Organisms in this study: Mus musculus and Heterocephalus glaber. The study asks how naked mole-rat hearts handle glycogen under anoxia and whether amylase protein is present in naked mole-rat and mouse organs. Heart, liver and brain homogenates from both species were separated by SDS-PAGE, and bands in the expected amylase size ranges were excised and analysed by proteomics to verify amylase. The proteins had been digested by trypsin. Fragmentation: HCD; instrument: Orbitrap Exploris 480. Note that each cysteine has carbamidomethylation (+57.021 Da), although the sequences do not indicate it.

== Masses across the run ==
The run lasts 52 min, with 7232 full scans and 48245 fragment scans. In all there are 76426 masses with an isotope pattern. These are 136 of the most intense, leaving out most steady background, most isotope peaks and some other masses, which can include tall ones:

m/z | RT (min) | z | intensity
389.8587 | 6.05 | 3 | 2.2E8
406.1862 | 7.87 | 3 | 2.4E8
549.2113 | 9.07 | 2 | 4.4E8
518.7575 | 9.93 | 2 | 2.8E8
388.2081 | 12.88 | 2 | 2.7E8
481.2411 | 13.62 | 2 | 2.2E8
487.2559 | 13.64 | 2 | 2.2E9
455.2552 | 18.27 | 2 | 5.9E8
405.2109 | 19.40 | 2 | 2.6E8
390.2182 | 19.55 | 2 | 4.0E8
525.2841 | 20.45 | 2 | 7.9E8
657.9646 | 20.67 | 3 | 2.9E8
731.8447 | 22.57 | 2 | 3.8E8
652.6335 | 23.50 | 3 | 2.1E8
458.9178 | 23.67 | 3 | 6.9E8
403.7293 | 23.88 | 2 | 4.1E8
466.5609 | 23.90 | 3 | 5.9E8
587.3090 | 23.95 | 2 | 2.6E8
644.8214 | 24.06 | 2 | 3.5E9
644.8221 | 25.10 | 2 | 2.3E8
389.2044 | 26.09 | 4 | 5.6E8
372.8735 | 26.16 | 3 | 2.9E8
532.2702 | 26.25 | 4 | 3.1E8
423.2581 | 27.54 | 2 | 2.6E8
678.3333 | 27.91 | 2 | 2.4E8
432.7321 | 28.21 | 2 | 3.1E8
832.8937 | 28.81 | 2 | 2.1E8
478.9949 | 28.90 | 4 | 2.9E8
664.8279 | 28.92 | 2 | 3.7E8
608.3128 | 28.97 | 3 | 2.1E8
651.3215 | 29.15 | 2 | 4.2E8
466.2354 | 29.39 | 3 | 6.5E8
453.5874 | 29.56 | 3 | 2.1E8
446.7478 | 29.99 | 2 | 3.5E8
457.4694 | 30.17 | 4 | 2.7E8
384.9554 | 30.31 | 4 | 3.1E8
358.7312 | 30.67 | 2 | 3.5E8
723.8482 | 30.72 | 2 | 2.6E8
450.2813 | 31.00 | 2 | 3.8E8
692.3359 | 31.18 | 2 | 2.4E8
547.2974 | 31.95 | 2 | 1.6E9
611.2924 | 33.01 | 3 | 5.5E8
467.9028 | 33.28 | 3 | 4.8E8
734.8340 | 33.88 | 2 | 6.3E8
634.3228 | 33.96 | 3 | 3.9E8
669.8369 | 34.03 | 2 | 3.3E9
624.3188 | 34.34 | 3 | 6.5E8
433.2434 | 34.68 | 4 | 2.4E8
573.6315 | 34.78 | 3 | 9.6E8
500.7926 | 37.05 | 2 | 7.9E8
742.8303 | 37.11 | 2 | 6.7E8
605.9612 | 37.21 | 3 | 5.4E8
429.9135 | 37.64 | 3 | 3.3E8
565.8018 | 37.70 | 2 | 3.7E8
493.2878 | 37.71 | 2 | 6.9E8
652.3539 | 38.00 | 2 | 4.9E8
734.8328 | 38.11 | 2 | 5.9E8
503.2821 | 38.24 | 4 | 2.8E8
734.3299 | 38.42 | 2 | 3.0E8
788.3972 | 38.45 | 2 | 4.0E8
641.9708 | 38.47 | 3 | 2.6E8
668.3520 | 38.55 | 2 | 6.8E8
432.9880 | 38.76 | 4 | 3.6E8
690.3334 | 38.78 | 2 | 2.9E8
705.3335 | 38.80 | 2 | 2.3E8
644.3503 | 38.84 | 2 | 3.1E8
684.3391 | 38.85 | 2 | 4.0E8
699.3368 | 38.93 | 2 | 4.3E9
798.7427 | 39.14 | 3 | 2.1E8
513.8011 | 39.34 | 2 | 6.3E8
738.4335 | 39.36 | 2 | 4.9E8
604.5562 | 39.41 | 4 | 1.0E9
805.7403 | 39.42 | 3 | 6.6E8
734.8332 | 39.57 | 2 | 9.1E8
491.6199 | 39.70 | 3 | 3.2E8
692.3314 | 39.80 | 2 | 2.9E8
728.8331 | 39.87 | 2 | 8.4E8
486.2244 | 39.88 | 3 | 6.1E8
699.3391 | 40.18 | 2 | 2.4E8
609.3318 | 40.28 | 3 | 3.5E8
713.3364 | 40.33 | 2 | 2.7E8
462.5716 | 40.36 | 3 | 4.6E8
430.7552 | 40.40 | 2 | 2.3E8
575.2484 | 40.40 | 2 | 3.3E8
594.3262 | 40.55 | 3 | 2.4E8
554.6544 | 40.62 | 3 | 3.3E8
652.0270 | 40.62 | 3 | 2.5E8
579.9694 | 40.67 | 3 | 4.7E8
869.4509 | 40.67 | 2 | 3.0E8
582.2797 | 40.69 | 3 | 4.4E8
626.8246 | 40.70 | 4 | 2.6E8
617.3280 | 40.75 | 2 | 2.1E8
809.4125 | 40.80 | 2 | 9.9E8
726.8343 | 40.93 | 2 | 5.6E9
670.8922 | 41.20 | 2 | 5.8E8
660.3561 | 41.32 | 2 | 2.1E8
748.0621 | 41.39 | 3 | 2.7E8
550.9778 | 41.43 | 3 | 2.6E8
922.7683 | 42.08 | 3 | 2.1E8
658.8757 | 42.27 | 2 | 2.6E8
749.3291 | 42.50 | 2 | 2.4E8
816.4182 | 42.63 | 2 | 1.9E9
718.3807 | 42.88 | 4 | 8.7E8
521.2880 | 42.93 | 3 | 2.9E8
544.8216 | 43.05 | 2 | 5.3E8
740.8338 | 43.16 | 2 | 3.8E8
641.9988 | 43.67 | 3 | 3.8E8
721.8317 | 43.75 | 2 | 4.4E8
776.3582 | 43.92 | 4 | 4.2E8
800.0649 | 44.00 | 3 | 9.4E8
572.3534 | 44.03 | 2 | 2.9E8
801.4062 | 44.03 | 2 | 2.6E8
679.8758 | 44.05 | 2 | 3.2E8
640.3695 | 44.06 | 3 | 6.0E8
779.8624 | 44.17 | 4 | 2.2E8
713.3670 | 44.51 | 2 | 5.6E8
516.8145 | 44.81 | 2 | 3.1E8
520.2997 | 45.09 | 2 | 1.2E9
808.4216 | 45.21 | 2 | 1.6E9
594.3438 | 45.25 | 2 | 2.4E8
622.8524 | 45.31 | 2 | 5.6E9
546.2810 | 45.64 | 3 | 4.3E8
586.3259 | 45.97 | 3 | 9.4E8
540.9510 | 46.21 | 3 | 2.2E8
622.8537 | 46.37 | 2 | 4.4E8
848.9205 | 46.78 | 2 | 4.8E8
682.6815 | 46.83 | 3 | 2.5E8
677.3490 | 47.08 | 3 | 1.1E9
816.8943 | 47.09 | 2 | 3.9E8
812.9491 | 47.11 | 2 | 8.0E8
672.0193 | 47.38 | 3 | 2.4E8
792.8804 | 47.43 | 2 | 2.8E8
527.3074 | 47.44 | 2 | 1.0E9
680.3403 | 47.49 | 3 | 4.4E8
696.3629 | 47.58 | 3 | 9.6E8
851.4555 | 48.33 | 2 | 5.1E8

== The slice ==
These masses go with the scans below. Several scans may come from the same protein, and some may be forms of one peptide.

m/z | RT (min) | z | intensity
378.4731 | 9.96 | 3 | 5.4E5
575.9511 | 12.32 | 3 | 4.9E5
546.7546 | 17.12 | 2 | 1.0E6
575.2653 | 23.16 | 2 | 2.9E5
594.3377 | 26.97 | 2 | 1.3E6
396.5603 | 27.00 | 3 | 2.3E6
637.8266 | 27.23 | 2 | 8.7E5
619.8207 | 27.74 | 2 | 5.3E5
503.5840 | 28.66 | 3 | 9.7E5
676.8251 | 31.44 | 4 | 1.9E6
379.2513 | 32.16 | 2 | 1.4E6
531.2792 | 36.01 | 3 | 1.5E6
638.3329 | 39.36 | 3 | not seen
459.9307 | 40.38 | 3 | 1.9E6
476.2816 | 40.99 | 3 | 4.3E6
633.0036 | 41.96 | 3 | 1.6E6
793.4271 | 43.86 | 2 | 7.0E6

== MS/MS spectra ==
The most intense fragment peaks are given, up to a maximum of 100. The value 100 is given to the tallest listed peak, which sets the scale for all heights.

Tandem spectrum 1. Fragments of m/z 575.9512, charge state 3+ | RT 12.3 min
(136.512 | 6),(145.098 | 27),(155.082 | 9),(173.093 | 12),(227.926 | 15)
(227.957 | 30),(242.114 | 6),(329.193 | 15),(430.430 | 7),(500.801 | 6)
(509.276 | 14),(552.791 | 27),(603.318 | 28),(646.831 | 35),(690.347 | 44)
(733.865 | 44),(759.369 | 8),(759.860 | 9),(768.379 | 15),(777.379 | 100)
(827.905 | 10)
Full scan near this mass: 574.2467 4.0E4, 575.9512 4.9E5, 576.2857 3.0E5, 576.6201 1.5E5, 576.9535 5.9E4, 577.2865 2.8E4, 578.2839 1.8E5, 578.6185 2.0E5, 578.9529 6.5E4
Suggested sequence: ATSSSSTSSVSTASRPGR, 0.99
Source protein: Lamin-B2 (GW7_06777, G5BZC1, Heterocephalus glaber)
Peak identities: y16 2+ (777.379), y15 2+ (733.865), y14 2+ (690.347), y13 2+ (646.831), y12 2+ (603.318), y11 2+ (552.791), a2 (145.098), y3 (329.193), y16-H2O 2+ (768.379), y10 2+ (509.276), b2 (173.093), y17 2+ (827.905), b2-H2O (155.082), b3-H2O (242.114)

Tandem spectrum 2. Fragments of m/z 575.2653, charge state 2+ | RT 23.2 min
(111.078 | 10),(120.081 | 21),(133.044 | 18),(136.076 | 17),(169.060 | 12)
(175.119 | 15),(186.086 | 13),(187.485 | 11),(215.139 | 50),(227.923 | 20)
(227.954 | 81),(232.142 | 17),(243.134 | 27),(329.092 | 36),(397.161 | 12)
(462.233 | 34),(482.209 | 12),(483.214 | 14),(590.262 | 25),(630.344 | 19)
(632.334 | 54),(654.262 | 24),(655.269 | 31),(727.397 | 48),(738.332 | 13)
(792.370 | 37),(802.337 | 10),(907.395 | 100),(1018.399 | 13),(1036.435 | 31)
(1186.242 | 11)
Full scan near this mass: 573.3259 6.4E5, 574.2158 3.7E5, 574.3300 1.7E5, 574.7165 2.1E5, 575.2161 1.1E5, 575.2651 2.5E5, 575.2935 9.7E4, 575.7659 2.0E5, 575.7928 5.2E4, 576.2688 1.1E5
Suggested sequence: LEDCGLTEGR, 0.99
Source protein: Ribonuclease inhibitor (Rnh1, A0AAX6PGM9, Heterocephalus glaber)
Peak identities: y8 (907.395), y6 (632.334), a2 (215.139), y7 (792.370), y4 (462.233), y9 (1036.435), b2 (243.134), immonium C(cam) (133.044), y2 (232.142), y1 (175.119)

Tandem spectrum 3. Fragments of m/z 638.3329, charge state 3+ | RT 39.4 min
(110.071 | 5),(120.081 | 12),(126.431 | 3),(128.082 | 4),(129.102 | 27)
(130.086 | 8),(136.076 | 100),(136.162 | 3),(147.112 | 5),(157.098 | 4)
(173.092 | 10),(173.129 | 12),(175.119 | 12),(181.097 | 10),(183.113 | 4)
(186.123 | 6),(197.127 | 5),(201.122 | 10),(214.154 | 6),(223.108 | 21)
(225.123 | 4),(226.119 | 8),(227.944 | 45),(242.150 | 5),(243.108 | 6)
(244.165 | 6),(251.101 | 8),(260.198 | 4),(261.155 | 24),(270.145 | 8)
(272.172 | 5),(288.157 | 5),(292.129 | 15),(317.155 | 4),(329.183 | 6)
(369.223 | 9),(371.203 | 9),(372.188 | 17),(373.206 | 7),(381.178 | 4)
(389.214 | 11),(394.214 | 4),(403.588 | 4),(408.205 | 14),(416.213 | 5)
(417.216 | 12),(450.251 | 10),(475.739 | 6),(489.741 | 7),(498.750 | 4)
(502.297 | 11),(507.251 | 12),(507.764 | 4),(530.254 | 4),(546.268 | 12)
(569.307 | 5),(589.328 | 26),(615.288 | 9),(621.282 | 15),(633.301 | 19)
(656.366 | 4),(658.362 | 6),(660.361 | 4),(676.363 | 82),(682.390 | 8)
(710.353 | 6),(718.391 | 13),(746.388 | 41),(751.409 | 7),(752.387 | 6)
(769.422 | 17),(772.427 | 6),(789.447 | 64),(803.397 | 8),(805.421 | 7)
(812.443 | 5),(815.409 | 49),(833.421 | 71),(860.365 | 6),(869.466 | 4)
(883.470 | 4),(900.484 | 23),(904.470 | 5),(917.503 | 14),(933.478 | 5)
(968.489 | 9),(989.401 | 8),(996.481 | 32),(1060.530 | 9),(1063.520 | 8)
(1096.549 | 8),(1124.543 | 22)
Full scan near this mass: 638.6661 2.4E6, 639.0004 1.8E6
Suggested sequence: M[+15.9949]RIESLSYQLSSLQNK, 0.99
Source protein: Lamin-B2 (GW7_06777, G5BZC1, Heterocephalus glaber)
Peak identities: immonium Y (136.076), y6 (676.363), b7 (833.421), y7 (789.447), b7-H2O (815.409), b6 (746.388), b8 (996.481), y1-H2O (129.102), y5 (589.328), y2 (261.155), y8-NH3 (900.484), b9 (1124.543), internal SY-CO (223.108), b5 (633.301), b7-CH4SO (769.422), y3-NH3 (372.188), internal YQ (292.129), b7-H2O 2+ (408.205), y8 (917.503), a6 (718.391), b4 (546.268), internal SL-CO (173.129), b7 2+ (417.216), y3 (389.214), y4 (502.297), internal SL (201.122), y8-H2O 2+ (450.251), y3-H2O (371.203), b5-H2O (615.288), a8 (968.489), a9 (1096.549), b6-CH4SO (682.390), internal SLS-H2O (270.145), internal SY (251.101), y1-NH3 (130.086), y14 2+ (805.421), b8-H2O 2+ (489.741), y7-NH3 (772.427), internal QLS (329.183), internal QN (243.108), internal QL-CO (214.154), internal QL (242.150), y1 (147.112), internal SLS (288.157), b5-CH4SO (569.307), internal QLSS (416.213), y15 2+ (883.470), b5 2+ (317.155), internal SL-H2O (183.113), b8 2+ (498.750)

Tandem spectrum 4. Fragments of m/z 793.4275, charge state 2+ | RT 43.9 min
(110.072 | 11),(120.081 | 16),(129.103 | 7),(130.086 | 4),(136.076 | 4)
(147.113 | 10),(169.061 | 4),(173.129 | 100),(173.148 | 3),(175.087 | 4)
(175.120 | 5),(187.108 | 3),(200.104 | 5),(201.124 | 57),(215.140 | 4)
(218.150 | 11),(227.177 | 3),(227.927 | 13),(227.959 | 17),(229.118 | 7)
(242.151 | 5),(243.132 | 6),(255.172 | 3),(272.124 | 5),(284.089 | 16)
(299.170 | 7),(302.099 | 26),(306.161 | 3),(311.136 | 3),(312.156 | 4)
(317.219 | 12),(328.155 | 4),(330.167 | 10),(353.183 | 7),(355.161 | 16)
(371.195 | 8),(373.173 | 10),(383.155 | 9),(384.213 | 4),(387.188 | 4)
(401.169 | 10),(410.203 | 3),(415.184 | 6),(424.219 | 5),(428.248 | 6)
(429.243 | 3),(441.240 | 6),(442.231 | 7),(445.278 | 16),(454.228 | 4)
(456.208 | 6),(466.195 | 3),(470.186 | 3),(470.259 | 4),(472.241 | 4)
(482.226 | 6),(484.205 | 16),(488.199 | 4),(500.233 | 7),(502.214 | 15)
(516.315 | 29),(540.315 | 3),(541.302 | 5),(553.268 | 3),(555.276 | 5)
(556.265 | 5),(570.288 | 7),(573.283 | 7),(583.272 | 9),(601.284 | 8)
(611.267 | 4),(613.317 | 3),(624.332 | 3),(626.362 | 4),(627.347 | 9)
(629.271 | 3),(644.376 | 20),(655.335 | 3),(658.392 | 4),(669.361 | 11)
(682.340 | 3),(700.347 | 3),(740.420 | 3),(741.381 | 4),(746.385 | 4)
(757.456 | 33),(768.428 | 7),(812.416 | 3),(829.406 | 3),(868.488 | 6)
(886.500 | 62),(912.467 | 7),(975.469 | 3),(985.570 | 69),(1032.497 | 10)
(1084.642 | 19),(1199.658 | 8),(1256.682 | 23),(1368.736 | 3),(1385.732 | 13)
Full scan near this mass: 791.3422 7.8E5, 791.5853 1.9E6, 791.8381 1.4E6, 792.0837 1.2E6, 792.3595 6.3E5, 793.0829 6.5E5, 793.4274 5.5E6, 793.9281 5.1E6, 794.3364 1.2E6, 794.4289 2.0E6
Suggested sequence: SLEGDVVELQAQVAK, 0.99
Source protein: Lamin-B2 (GW7_06777, G5BZC1, Heterocephalus glaber)
Peak identities: a2 (173.129), y9 (985.570), y8 (886.500), b2 (201.124), y7 (757.456), y5 (516.315), internal EGD (302.099), y12 (1256.682), y6 (644.376), y10 (1084.642), y4 (445.278), b5-H2O (484.205), internal EGD-H2O (284.089), b5 (502.214), y13 (1385.732), y3 (317.219), y2 (218.150), internal EGDV (401.169), y1 (147.113), b3 (330.167), b6-H2O (583.272), y6-NH3 (627.347), internal ELQ (371.195), b6 (601.284), y11 (1199.658), y1-H2O (129.103), internal ELQ-H2O (353.183), internal VE (229.118), internal ELQA (442.231), internal AQV (299.170), internal LE (243.132), internal LEGD (415.184), y4-NH3 (428.248), y8-H2O (868.488), internal LQ (242.151), internal GDV (272.124), internal QA (200.104), b3-H2O (312.156), internal VELQ (470.259), internal LE-CO (215.140), b4 (387.188), y1-NH3 (130.086), b7-H2O (682.340), b7 (700.347)

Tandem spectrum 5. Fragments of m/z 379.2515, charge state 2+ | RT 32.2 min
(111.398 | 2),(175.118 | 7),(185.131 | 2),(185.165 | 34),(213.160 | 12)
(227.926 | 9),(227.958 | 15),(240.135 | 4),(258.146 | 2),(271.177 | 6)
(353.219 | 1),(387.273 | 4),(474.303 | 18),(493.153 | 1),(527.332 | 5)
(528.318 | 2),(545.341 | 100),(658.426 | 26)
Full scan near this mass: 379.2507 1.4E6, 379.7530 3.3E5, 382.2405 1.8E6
Suggested sequence: VLASVLR, 0.80 or VIASVIR, 0.10 or VIASVLR, 0.10
Source protein: Ribonuclease inhibitor (Rnh1, A0AAX6PGM9, Heterocephalus glaber) (or a close relative)
Peak identities for the first candidate: y5 (545.341), a2 (185.165), y6 (658.426), y4 (474.303), b2 (213.160), y1 (175.118), y2-NH3 (271.177), y5-H2O (527.332), internal ASV-H2O (240.135), y3 (387.273), y5-NH3 (528.318), internal ASV (258.146), b4-H2O (353.219)

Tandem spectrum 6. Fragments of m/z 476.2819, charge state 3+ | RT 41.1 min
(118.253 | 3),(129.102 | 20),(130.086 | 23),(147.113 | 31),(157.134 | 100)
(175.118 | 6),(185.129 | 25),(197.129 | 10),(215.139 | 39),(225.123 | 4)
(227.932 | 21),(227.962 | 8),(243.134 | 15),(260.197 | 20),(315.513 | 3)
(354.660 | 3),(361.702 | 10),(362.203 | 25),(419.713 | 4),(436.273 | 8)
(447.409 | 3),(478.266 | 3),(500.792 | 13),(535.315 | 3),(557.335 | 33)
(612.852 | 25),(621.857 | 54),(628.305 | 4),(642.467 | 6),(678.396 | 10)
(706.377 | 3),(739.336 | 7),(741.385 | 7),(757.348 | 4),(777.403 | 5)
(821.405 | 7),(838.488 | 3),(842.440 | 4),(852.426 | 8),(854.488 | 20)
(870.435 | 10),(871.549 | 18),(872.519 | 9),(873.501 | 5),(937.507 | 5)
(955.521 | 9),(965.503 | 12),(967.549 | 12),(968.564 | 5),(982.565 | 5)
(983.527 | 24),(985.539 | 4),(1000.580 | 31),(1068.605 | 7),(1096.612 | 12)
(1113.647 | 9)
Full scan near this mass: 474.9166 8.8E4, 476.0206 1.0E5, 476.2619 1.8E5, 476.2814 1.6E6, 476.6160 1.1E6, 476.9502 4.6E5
Suggested sequence: ALELENDRLLLK, 0.99
Source protein: Lamin-B2 (GW7_06777, G5BZC1, Heterocephalus glaber)
Peak identities: a2 (157.134), y10 2+ (621.857), internal LE-CO (215.139), y9 2+ (557.335), y8 (1000.580), y1 (147.113), b2 (185.129), y10-H2O 2+ (612.852), y1-NH3 (130.086), y1-H2O (129.102), y2 (260.197), internal LE (243.134), y8 2+ (500.792), y11 2+ (678.396), y7 2+ (436.273), y5 (642.467), y8-H2O (982.565), internal LE-H2O (225.123)

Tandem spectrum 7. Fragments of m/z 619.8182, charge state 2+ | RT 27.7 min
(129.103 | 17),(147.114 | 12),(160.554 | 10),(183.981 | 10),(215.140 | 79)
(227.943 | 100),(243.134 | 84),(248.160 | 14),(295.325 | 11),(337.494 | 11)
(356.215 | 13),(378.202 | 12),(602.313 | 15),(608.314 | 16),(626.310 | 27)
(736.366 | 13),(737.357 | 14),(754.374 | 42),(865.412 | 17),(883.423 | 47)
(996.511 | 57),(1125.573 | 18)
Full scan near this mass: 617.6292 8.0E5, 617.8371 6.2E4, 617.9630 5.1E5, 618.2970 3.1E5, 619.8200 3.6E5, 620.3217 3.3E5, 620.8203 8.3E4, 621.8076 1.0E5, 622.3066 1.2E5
Suggested sequence: LELEQSYQTK, 0.99
Source protein: Lamin-B2 (GW7_06777, G5BZC1, Heterocephalus glaber)
Peak identities: b2 (243.134), a2 (215.140), y8 (996.511), y7 (883.423), y6 (754.374), y5 (626.310), y1-H2O (129.103), y7-H2O (865.412), y5-H2O (608.314), y6-NH3 (737.357), y2 (248.160), b3 (356.215), y6-H2O (736.366), y1 (147.114)

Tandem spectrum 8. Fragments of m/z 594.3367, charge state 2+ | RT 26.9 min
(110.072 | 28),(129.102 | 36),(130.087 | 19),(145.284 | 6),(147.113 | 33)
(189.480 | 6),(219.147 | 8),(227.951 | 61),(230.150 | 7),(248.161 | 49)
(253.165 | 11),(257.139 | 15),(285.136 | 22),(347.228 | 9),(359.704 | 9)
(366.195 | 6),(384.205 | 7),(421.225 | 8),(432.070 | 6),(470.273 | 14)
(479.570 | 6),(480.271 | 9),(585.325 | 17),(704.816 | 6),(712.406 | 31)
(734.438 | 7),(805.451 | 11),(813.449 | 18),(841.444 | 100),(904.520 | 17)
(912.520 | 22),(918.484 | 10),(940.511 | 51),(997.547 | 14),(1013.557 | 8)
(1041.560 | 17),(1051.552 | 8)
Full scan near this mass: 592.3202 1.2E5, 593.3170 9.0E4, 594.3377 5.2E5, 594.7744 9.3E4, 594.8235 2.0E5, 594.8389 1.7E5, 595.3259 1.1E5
Suggested sequence: LRAELEEVTK, 0.99
Source protein: Lamin-B2 (GW7_06777, G5BZC1, Heterocephalus glaber)
Peak identities: b7 (841.444), b8 (940.511), y2 (248.161), y1-H2O (129.102), y1 (147.113), b6 (712.406), a8 (912.520), y1-NH3 (130.087), a7 (813.449), b9 (1041.560), b4 (470.273), b2-NH3 (253.165), y8 (918.484), y6 2+ (359.704), y3 (347.228), b7 2+ (421.225), y2-H2O (230.150)

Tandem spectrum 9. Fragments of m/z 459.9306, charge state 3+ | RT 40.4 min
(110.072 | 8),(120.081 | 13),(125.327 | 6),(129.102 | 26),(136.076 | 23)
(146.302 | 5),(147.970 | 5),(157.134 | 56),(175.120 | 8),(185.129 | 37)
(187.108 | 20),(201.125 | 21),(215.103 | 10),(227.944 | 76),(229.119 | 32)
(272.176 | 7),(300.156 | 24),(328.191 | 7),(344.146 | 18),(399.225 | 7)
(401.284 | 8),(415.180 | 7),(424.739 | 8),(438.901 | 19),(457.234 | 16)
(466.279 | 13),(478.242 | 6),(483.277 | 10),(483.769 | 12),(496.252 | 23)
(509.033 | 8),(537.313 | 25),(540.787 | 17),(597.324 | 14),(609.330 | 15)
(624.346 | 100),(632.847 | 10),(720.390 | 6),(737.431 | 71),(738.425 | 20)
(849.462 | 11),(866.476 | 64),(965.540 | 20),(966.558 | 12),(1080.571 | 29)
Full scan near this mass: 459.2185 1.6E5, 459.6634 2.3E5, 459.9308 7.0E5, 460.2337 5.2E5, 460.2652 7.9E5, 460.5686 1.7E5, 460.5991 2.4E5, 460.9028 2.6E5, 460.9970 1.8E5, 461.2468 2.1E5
Suggested sequence: LALDVEISAYRK, 0.99
Source protein: Lamin-B2 (GW7_06777, G5BZC1, Heterocephalus glaber)
Peak identities: y5 (624.346), y6 (737.431), y7 (866.476), a2 (157.134), b2 (185.129), internal LD (229.119), y9 (1080.571), y1-H2O (129.102), y4 (537.313), internal ALD (300.156), immonium Y (136.076), internal IS (201.125), internal DV-CO (187.108), y8 (965.540), internal DVE (344.146), y9 2+ (540.787), y10 2+ (597.324), y3 (466.279), internal DV (215.103), y8 2+ (483.277), y11 2+ (632.847), y7-H2O 2+ (424.739), internal ALDV (399.225), internal SAYR (478.242)

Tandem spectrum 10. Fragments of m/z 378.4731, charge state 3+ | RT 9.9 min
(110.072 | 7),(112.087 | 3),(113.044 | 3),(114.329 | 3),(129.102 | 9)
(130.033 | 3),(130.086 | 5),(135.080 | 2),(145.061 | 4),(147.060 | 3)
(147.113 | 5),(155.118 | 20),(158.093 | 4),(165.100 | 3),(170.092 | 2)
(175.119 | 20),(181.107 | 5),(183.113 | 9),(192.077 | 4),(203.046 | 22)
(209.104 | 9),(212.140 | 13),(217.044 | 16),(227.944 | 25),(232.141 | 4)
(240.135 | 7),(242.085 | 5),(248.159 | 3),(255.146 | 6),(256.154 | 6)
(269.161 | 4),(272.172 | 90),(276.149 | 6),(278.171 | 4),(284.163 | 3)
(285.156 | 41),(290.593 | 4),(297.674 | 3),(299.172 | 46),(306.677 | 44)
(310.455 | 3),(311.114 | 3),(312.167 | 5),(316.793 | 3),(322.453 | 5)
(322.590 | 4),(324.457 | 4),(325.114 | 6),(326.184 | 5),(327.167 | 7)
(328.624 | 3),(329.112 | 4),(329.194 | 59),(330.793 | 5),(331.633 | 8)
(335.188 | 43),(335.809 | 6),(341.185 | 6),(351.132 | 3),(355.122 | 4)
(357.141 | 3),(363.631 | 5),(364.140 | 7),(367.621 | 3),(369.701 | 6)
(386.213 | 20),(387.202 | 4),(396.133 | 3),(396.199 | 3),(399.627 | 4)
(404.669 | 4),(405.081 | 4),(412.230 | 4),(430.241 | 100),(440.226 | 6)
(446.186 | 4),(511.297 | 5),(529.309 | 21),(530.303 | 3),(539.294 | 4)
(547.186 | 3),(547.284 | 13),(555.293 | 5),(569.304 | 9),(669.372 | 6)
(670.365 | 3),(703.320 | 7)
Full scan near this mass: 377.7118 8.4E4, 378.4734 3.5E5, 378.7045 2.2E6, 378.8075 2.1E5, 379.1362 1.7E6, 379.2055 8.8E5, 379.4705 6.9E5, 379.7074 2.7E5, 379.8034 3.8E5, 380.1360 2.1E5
Suggested sequence: not identified

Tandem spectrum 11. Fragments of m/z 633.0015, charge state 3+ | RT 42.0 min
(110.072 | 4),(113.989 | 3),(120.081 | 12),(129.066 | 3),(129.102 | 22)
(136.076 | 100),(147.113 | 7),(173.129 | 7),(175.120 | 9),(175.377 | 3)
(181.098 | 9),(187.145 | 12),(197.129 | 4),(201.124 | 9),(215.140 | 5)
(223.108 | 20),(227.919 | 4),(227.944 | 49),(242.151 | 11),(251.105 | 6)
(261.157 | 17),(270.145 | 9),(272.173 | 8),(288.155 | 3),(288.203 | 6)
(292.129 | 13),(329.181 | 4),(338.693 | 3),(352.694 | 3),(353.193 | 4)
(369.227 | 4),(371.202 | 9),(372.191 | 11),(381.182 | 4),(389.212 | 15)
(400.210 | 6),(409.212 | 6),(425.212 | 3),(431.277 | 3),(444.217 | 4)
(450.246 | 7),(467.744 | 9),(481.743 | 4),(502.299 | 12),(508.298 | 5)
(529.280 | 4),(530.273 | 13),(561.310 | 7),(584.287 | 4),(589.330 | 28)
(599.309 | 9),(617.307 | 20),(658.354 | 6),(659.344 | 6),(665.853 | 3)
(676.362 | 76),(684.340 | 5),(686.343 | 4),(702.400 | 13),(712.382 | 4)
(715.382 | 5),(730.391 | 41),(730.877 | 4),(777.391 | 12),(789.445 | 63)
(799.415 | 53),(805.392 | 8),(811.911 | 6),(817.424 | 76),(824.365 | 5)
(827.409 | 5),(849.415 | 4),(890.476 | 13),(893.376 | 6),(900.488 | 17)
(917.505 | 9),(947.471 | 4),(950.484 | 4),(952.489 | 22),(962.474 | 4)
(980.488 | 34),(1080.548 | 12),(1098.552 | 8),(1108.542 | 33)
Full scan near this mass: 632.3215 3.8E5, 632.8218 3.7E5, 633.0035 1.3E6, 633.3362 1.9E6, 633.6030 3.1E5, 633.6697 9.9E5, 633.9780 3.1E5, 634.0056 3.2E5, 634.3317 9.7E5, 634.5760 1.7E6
Compared with scan 3, this peptide measures about 15.99 Da lighter. Shared peaks include that scan's y1, y2, y3, y4, y5, y6, y7 and y8. Moved by the same mass, divided by the ion's charge: that scan's b4 to 530.273, b5 to 617.307, b6 to 730.391, b7 to 817.424, b7 2+ to 409.212.
Suggested sequence: MRIESLSYQLSSLQNK, 0.99
Source protein: Lamin-B2 (GW7_06777, G5BZC1, Heterocephalus glaber)
Peak identities: immonium Y (136.076), b7 (817.424), y6 (676.362), y7 (789.445), b7-H2O (799.415), b6 (730.391), b8 (980.488), b9 (1108.542), y5 (589.330), y1-H2O (129.102), a8 (952.489), b5 (617.307), internal SY-CO (223.108), y2 (261.157), y8-NH3 (900.488), y3 (389.212), a6 (702.400), b4 (530.273), internal YQ (292.129), y4 (502.299), a9 (1080.548), y3-NH3 (372.191), internal QL (242.151), b3 2+ (201.124), internal SLS-H2O (270.145), y8 (917.505), y3-H2O (371.202), y8-H2O 2+ (450.246), y1 (147.113), b7 2+ (409.212), internal SY (251.105), y6-H2O (658.354), b7-H2O 2+ (400.210), y6-NH3 (659.344), b8-H2O 2+ (481.743), b8-H2O (962.474), b6-H2O (712.382), internal QLS (329.181), internal SLS (288.155)

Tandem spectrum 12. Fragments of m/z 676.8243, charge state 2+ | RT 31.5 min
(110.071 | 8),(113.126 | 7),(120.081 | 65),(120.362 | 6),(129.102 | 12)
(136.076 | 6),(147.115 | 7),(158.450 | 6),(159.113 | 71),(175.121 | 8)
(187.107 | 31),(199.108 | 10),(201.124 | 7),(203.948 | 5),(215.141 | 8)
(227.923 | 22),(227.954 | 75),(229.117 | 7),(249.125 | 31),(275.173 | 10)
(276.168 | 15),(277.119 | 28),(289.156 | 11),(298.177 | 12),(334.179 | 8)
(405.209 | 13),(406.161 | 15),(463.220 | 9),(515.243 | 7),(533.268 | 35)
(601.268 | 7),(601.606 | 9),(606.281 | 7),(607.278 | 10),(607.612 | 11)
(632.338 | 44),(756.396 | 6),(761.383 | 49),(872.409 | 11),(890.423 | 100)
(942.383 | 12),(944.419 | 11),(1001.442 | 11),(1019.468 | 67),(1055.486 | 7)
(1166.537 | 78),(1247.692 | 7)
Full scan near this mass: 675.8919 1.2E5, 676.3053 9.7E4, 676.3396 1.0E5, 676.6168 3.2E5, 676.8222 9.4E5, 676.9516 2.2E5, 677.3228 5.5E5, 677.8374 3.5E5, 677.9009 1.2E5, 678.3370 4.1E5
Suggested sequence: SVFEEEVQETR, 0.99
Source protein: Lamin-B2 (GW7_06777, G5BZC1, Heterocephalus glaber)
Peak identities: y7 (890.423), y9 (1166.537), a2 (159.113), y8 (1019.468), immonium F (120.081), y6 (761.383), y5 (632.338), y4 (533.268), internal FE-CO (249.125), b2 (187.107), internal FE (277.119), y2 (276.168), internal FEE (406.161), y3 (405.209), y7-H2O (872.409), b4 (463.220), b3 (334.179), y1 (175.121), internal EV-CO (201.124), internal EV (229.117)

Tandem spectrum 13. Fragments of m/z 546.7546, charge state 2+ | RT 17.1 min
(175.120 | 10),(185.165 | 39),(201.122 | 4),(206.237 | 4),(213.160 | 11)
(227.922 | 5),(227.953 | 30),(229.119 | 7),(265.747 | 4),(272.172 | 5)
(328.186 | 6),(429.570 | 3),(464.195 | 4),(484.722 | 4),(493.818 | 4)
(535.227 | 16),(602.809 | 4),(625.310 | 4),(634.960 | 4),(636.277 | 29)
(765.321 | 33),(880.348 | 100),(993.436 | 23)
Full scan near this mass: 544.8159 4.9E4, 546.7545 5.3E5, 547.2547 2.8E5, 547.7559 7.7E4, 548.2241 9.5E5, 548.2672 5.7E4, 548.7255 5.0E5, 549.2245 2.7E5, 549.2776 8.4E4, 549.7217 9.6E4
Suggested sequence: VLDETACER, 0.99
Source protein: Lamin-B2 (GW7_06777, G5BZC1, Heterocephalus glaber)
Peak identities: y7 (880.348), a2 (185.165), y6 (765.321), y5 (636.277), y8 (993.436), y4 (535.227), b2 (213.160), y1 (175.120), internal LD (229.119), b3 (328.186), internal LD-CO (201.122), y3 (464.195)

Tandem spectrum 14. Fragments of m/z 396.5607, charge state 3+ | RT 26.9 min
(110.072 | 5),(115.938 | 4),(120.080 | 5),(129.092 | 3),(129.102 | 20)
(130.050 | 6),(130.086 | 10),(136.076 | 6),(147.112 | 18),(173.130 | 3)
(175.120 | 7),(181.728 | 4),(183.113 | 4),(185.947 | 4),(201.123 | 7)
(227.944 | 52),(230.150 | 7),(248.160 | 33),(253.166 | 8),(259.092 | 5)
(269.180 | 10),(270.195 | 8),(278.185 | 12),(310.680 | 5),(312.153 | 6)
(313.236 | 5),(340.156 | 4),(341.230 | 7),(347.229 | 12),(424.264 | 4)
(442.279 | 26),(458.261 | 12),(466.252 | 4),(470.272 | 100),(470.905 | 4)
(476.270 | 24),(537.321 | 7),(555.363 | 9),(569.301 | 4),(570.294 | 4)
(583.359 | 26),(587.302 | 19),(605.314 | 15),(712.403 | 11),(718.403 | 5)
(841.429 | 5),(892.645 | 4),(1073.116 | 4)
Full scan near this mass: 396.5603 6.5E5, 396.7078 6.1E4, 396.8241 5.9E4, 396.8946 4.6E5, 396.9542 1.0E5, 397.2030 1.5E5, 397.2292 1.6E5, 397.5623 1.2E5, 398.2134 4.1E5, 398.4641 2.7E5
Same neutral mass as scan 8, in a different charge state and at about the same time. Shared peaks include that scan's b4, b6, b7, y1, y2 and y3.
Suggested sequence: LRAELEEVTK, 0.99
Source protein: Lamin-B2 (GW7_06777, G5BZC1, Heterocephalus glaber)
Peak identities: b4 (470.272), y2 (248.160), a4 (442.279), b5 (583.359), y4 (476.270), y1-H2O (129.102), y5-H2O (587.302), y1 (147.112), y5 (605.314), y4-H2O (458.261), y3 (347.229), b6 (712.403), y1-NH3 (130.086), a5 (555.363), b2-NH3 (253.166), b2 (270.195), y2-H2O (230.150), internal VT (201.123), b3 (341.230), y6 (718.403), b7 (841.429), a3 (313.236), internal EE (259.092), internal VT-H2O (183.113), internal VT-CO (173.130)

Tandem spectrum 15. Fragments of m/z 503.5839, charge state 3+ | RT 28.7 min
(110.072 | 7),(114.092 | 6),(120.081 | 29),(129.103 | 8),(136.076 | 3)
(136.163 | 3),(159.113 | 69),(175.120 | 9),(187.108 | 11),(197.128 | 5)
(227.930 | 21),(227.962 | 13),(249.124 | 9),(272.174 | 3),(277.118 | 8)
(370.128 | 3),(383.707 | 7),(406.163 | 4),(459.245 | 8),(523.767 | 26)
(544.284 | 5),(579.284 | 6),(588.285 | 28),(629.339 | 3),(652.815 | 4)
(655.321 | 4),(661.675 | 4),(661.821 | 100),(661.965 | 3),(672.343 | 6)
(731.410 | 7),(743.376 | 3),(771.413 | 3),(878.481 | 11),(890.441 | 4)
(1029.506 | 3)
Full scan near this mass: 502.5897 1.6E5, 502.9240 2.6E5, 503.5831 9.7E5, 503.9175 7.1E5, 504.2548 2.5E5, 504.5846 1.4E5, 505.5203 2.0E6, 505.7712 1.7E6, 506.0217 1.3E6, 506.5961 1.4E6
Suggested sequence: SVFEEEVQETRR, 0.90
Source protein: Lamin-B2 (GW7_06777, G5BZC1, Heterocephalus glaber)
Peak identities: y10 2+ (661.821), a2 (159.113), immonium F (120.081), y9 2+ (588.285), y8 2+ (523.767), b2 (187.108), internal FE-CO (249.124), y1 (175.120), y7 2+ (459.245), internal FE (277.118), y5-NH3 (672.343), y9-H2O 2+ (579.284), y4-NH3 (544.284), internal FEE (406.163), y10-H2O 2+ (652.815), y8-NH3 (1029.506), y6-NH3 (771.413)

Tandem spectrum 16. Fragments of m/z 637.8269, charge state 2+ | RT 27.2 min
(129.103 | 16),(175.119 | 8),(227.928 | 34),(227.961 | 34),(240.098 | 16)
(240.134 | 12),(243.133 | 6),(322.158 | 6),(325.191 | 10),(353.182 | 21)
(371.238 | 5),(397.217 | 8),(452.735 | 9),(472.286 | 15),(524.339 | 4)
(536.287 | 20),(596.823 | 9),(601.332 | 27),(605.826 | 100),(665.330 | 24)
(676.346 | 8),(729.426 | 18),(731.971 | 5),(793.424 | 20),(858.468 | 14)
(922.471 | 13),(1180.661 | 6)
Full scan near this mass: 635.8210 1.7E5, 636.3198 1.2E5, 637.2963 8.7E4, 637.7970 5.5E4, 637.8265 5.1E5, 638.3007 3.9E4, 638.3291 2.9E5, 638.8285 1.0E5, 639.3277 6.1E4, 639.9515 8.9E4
Suggested sequence: [-17.0265]-QQLEKETLM[+15.9949]R, 0.99
Source protein: Lamin-B2 (GW7_06777, G5BZC1, Heterocephalus glaber)
Peak identities: parent-CH4SO 2+ (605.826), y5-CH4SO (601.332), y5 (665.330), b3 (353.182), y6 (793.424), y4 (536.287), y6-CH4SO (729.426), b2 (240.098), y4-CH4SO (472.286), y7-CH4SO (858.468), y7 (922.471), a3 (325.191), y7-H2O 2+ (452.735), y6 2+ (397.217), y1 (175.119), y2 (322.158), y3-CH4SO (371.238)

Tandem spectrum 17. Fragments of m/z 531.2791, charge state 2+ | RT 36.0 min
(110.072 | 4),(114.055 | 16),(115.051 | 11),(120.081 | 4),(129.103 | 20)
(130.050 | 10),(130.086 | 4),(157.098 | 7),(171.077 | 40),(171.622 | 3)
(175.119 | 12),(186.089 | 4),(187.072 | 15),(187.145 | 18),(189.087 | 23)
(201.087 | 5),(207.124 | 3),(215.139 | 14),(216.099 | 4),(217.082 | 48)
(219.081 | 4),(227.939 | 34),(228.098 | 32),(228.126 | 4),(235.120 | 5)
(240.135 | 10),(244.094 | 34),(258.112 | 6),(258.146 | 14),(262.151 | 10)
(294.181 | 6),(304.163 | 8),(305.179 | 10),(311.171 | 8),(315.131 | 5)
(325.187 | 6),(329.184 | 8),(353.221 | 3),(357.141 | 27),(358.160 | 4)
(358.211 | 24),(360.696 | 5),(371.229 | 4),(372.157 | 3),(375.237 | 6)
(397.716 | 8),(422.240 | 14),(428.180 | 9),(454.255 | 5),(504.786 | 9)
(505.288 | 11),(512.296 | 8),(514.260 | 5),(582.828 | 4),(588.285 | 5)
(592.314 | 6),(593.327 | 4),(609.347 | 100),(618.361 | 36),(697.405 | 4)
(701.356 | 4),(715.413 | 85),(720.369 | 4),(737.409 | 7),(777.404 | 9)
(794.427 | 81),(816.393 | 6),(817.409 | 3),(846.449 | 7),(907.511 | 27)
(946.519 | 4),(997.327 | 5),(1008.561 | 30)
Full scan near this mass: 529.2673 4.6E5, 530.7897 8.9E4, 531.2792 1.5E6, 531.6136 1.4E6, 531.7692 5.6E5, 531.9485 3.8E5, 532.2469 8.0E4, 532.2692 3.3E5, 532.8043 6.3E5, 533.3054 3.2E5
Suggested sequence: no peptide assigned

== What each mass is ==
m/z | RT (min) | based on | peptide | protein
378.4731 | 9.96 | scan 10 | unknown | -
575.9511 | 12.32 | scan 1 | ATSSSSTSSVSTASRPGR | Lamin-B2 (G5BZC1)
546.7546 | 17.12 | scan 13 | VLDETACER | Lamin-B2 (G5BZC1)
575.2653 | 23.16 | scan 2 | LEDCGLTEGR | Rnh1
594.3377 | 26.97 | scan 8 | LRAELEEVTK | Lamin-B2 (G5BZC1)
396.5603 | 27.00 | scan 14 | LRAELEEVTK | Lamin-B2 (G5BZC1)
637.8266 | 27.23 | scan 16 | [-17.0265]-QQLEKETLM[+15.9949]R | Lamin-B2 (G5BZC1)
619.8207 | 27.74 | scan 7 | LELEQSYQTK | Lamin-B2 (G5BZC1)
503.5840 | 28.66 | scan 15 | SVFEEEVQETRR | Lamin-B2 (G5BZC1)
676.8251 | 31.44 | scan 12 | SVFEEEVQETR | Lamin-B2 (G5BZC1)
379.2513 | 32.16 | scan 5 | VLASVLR (I or L uncertain) | Rnh1 (or a close relative)
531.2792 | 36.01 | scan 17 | unknown | -
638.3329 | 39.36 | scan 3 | M[+15.9949]RIESLSYQLSSLQNK | Lamin-B2 (G5BZC1)
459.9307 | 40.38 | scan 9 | LALDVEISAYRK | Lamin-B2 (G5BZC1)
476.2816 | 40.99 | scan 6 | ALELENDRLLLK | Lamin-B2 (G5BZC1)
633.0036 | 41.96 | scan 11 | MRIESLSYQLSSLQNK | Lamin-B2 (G5BZC1)
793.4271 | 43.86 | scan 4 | SLEGDVVELQAQVAK | Lamin-B2 (G5BZC1)

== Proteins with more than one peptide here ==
- Scans 1, 3, 4, 6, 7, 8, 9, 11, 12, 13, 14, 15 and 16: 11 peptides of Lamin-B2 (GW7_06777, G5BZC1, Heterocephalus glaber). These scans cover residues 66-77, 106-114, 124-133, 348-362, 372-381, 400-411, 452-461, 488-503, 558-569 and 593-610 of its 799 residues.
- Scans 2 and 5: 2 peptides of Ribonuclease inhibitor (Rnh1, A0AAX6PGM9, Heterocephalus glaber). These scans cover residues 30-39 and 99-105 of its 456 residues. 1 of the peptides could also come from a close relative.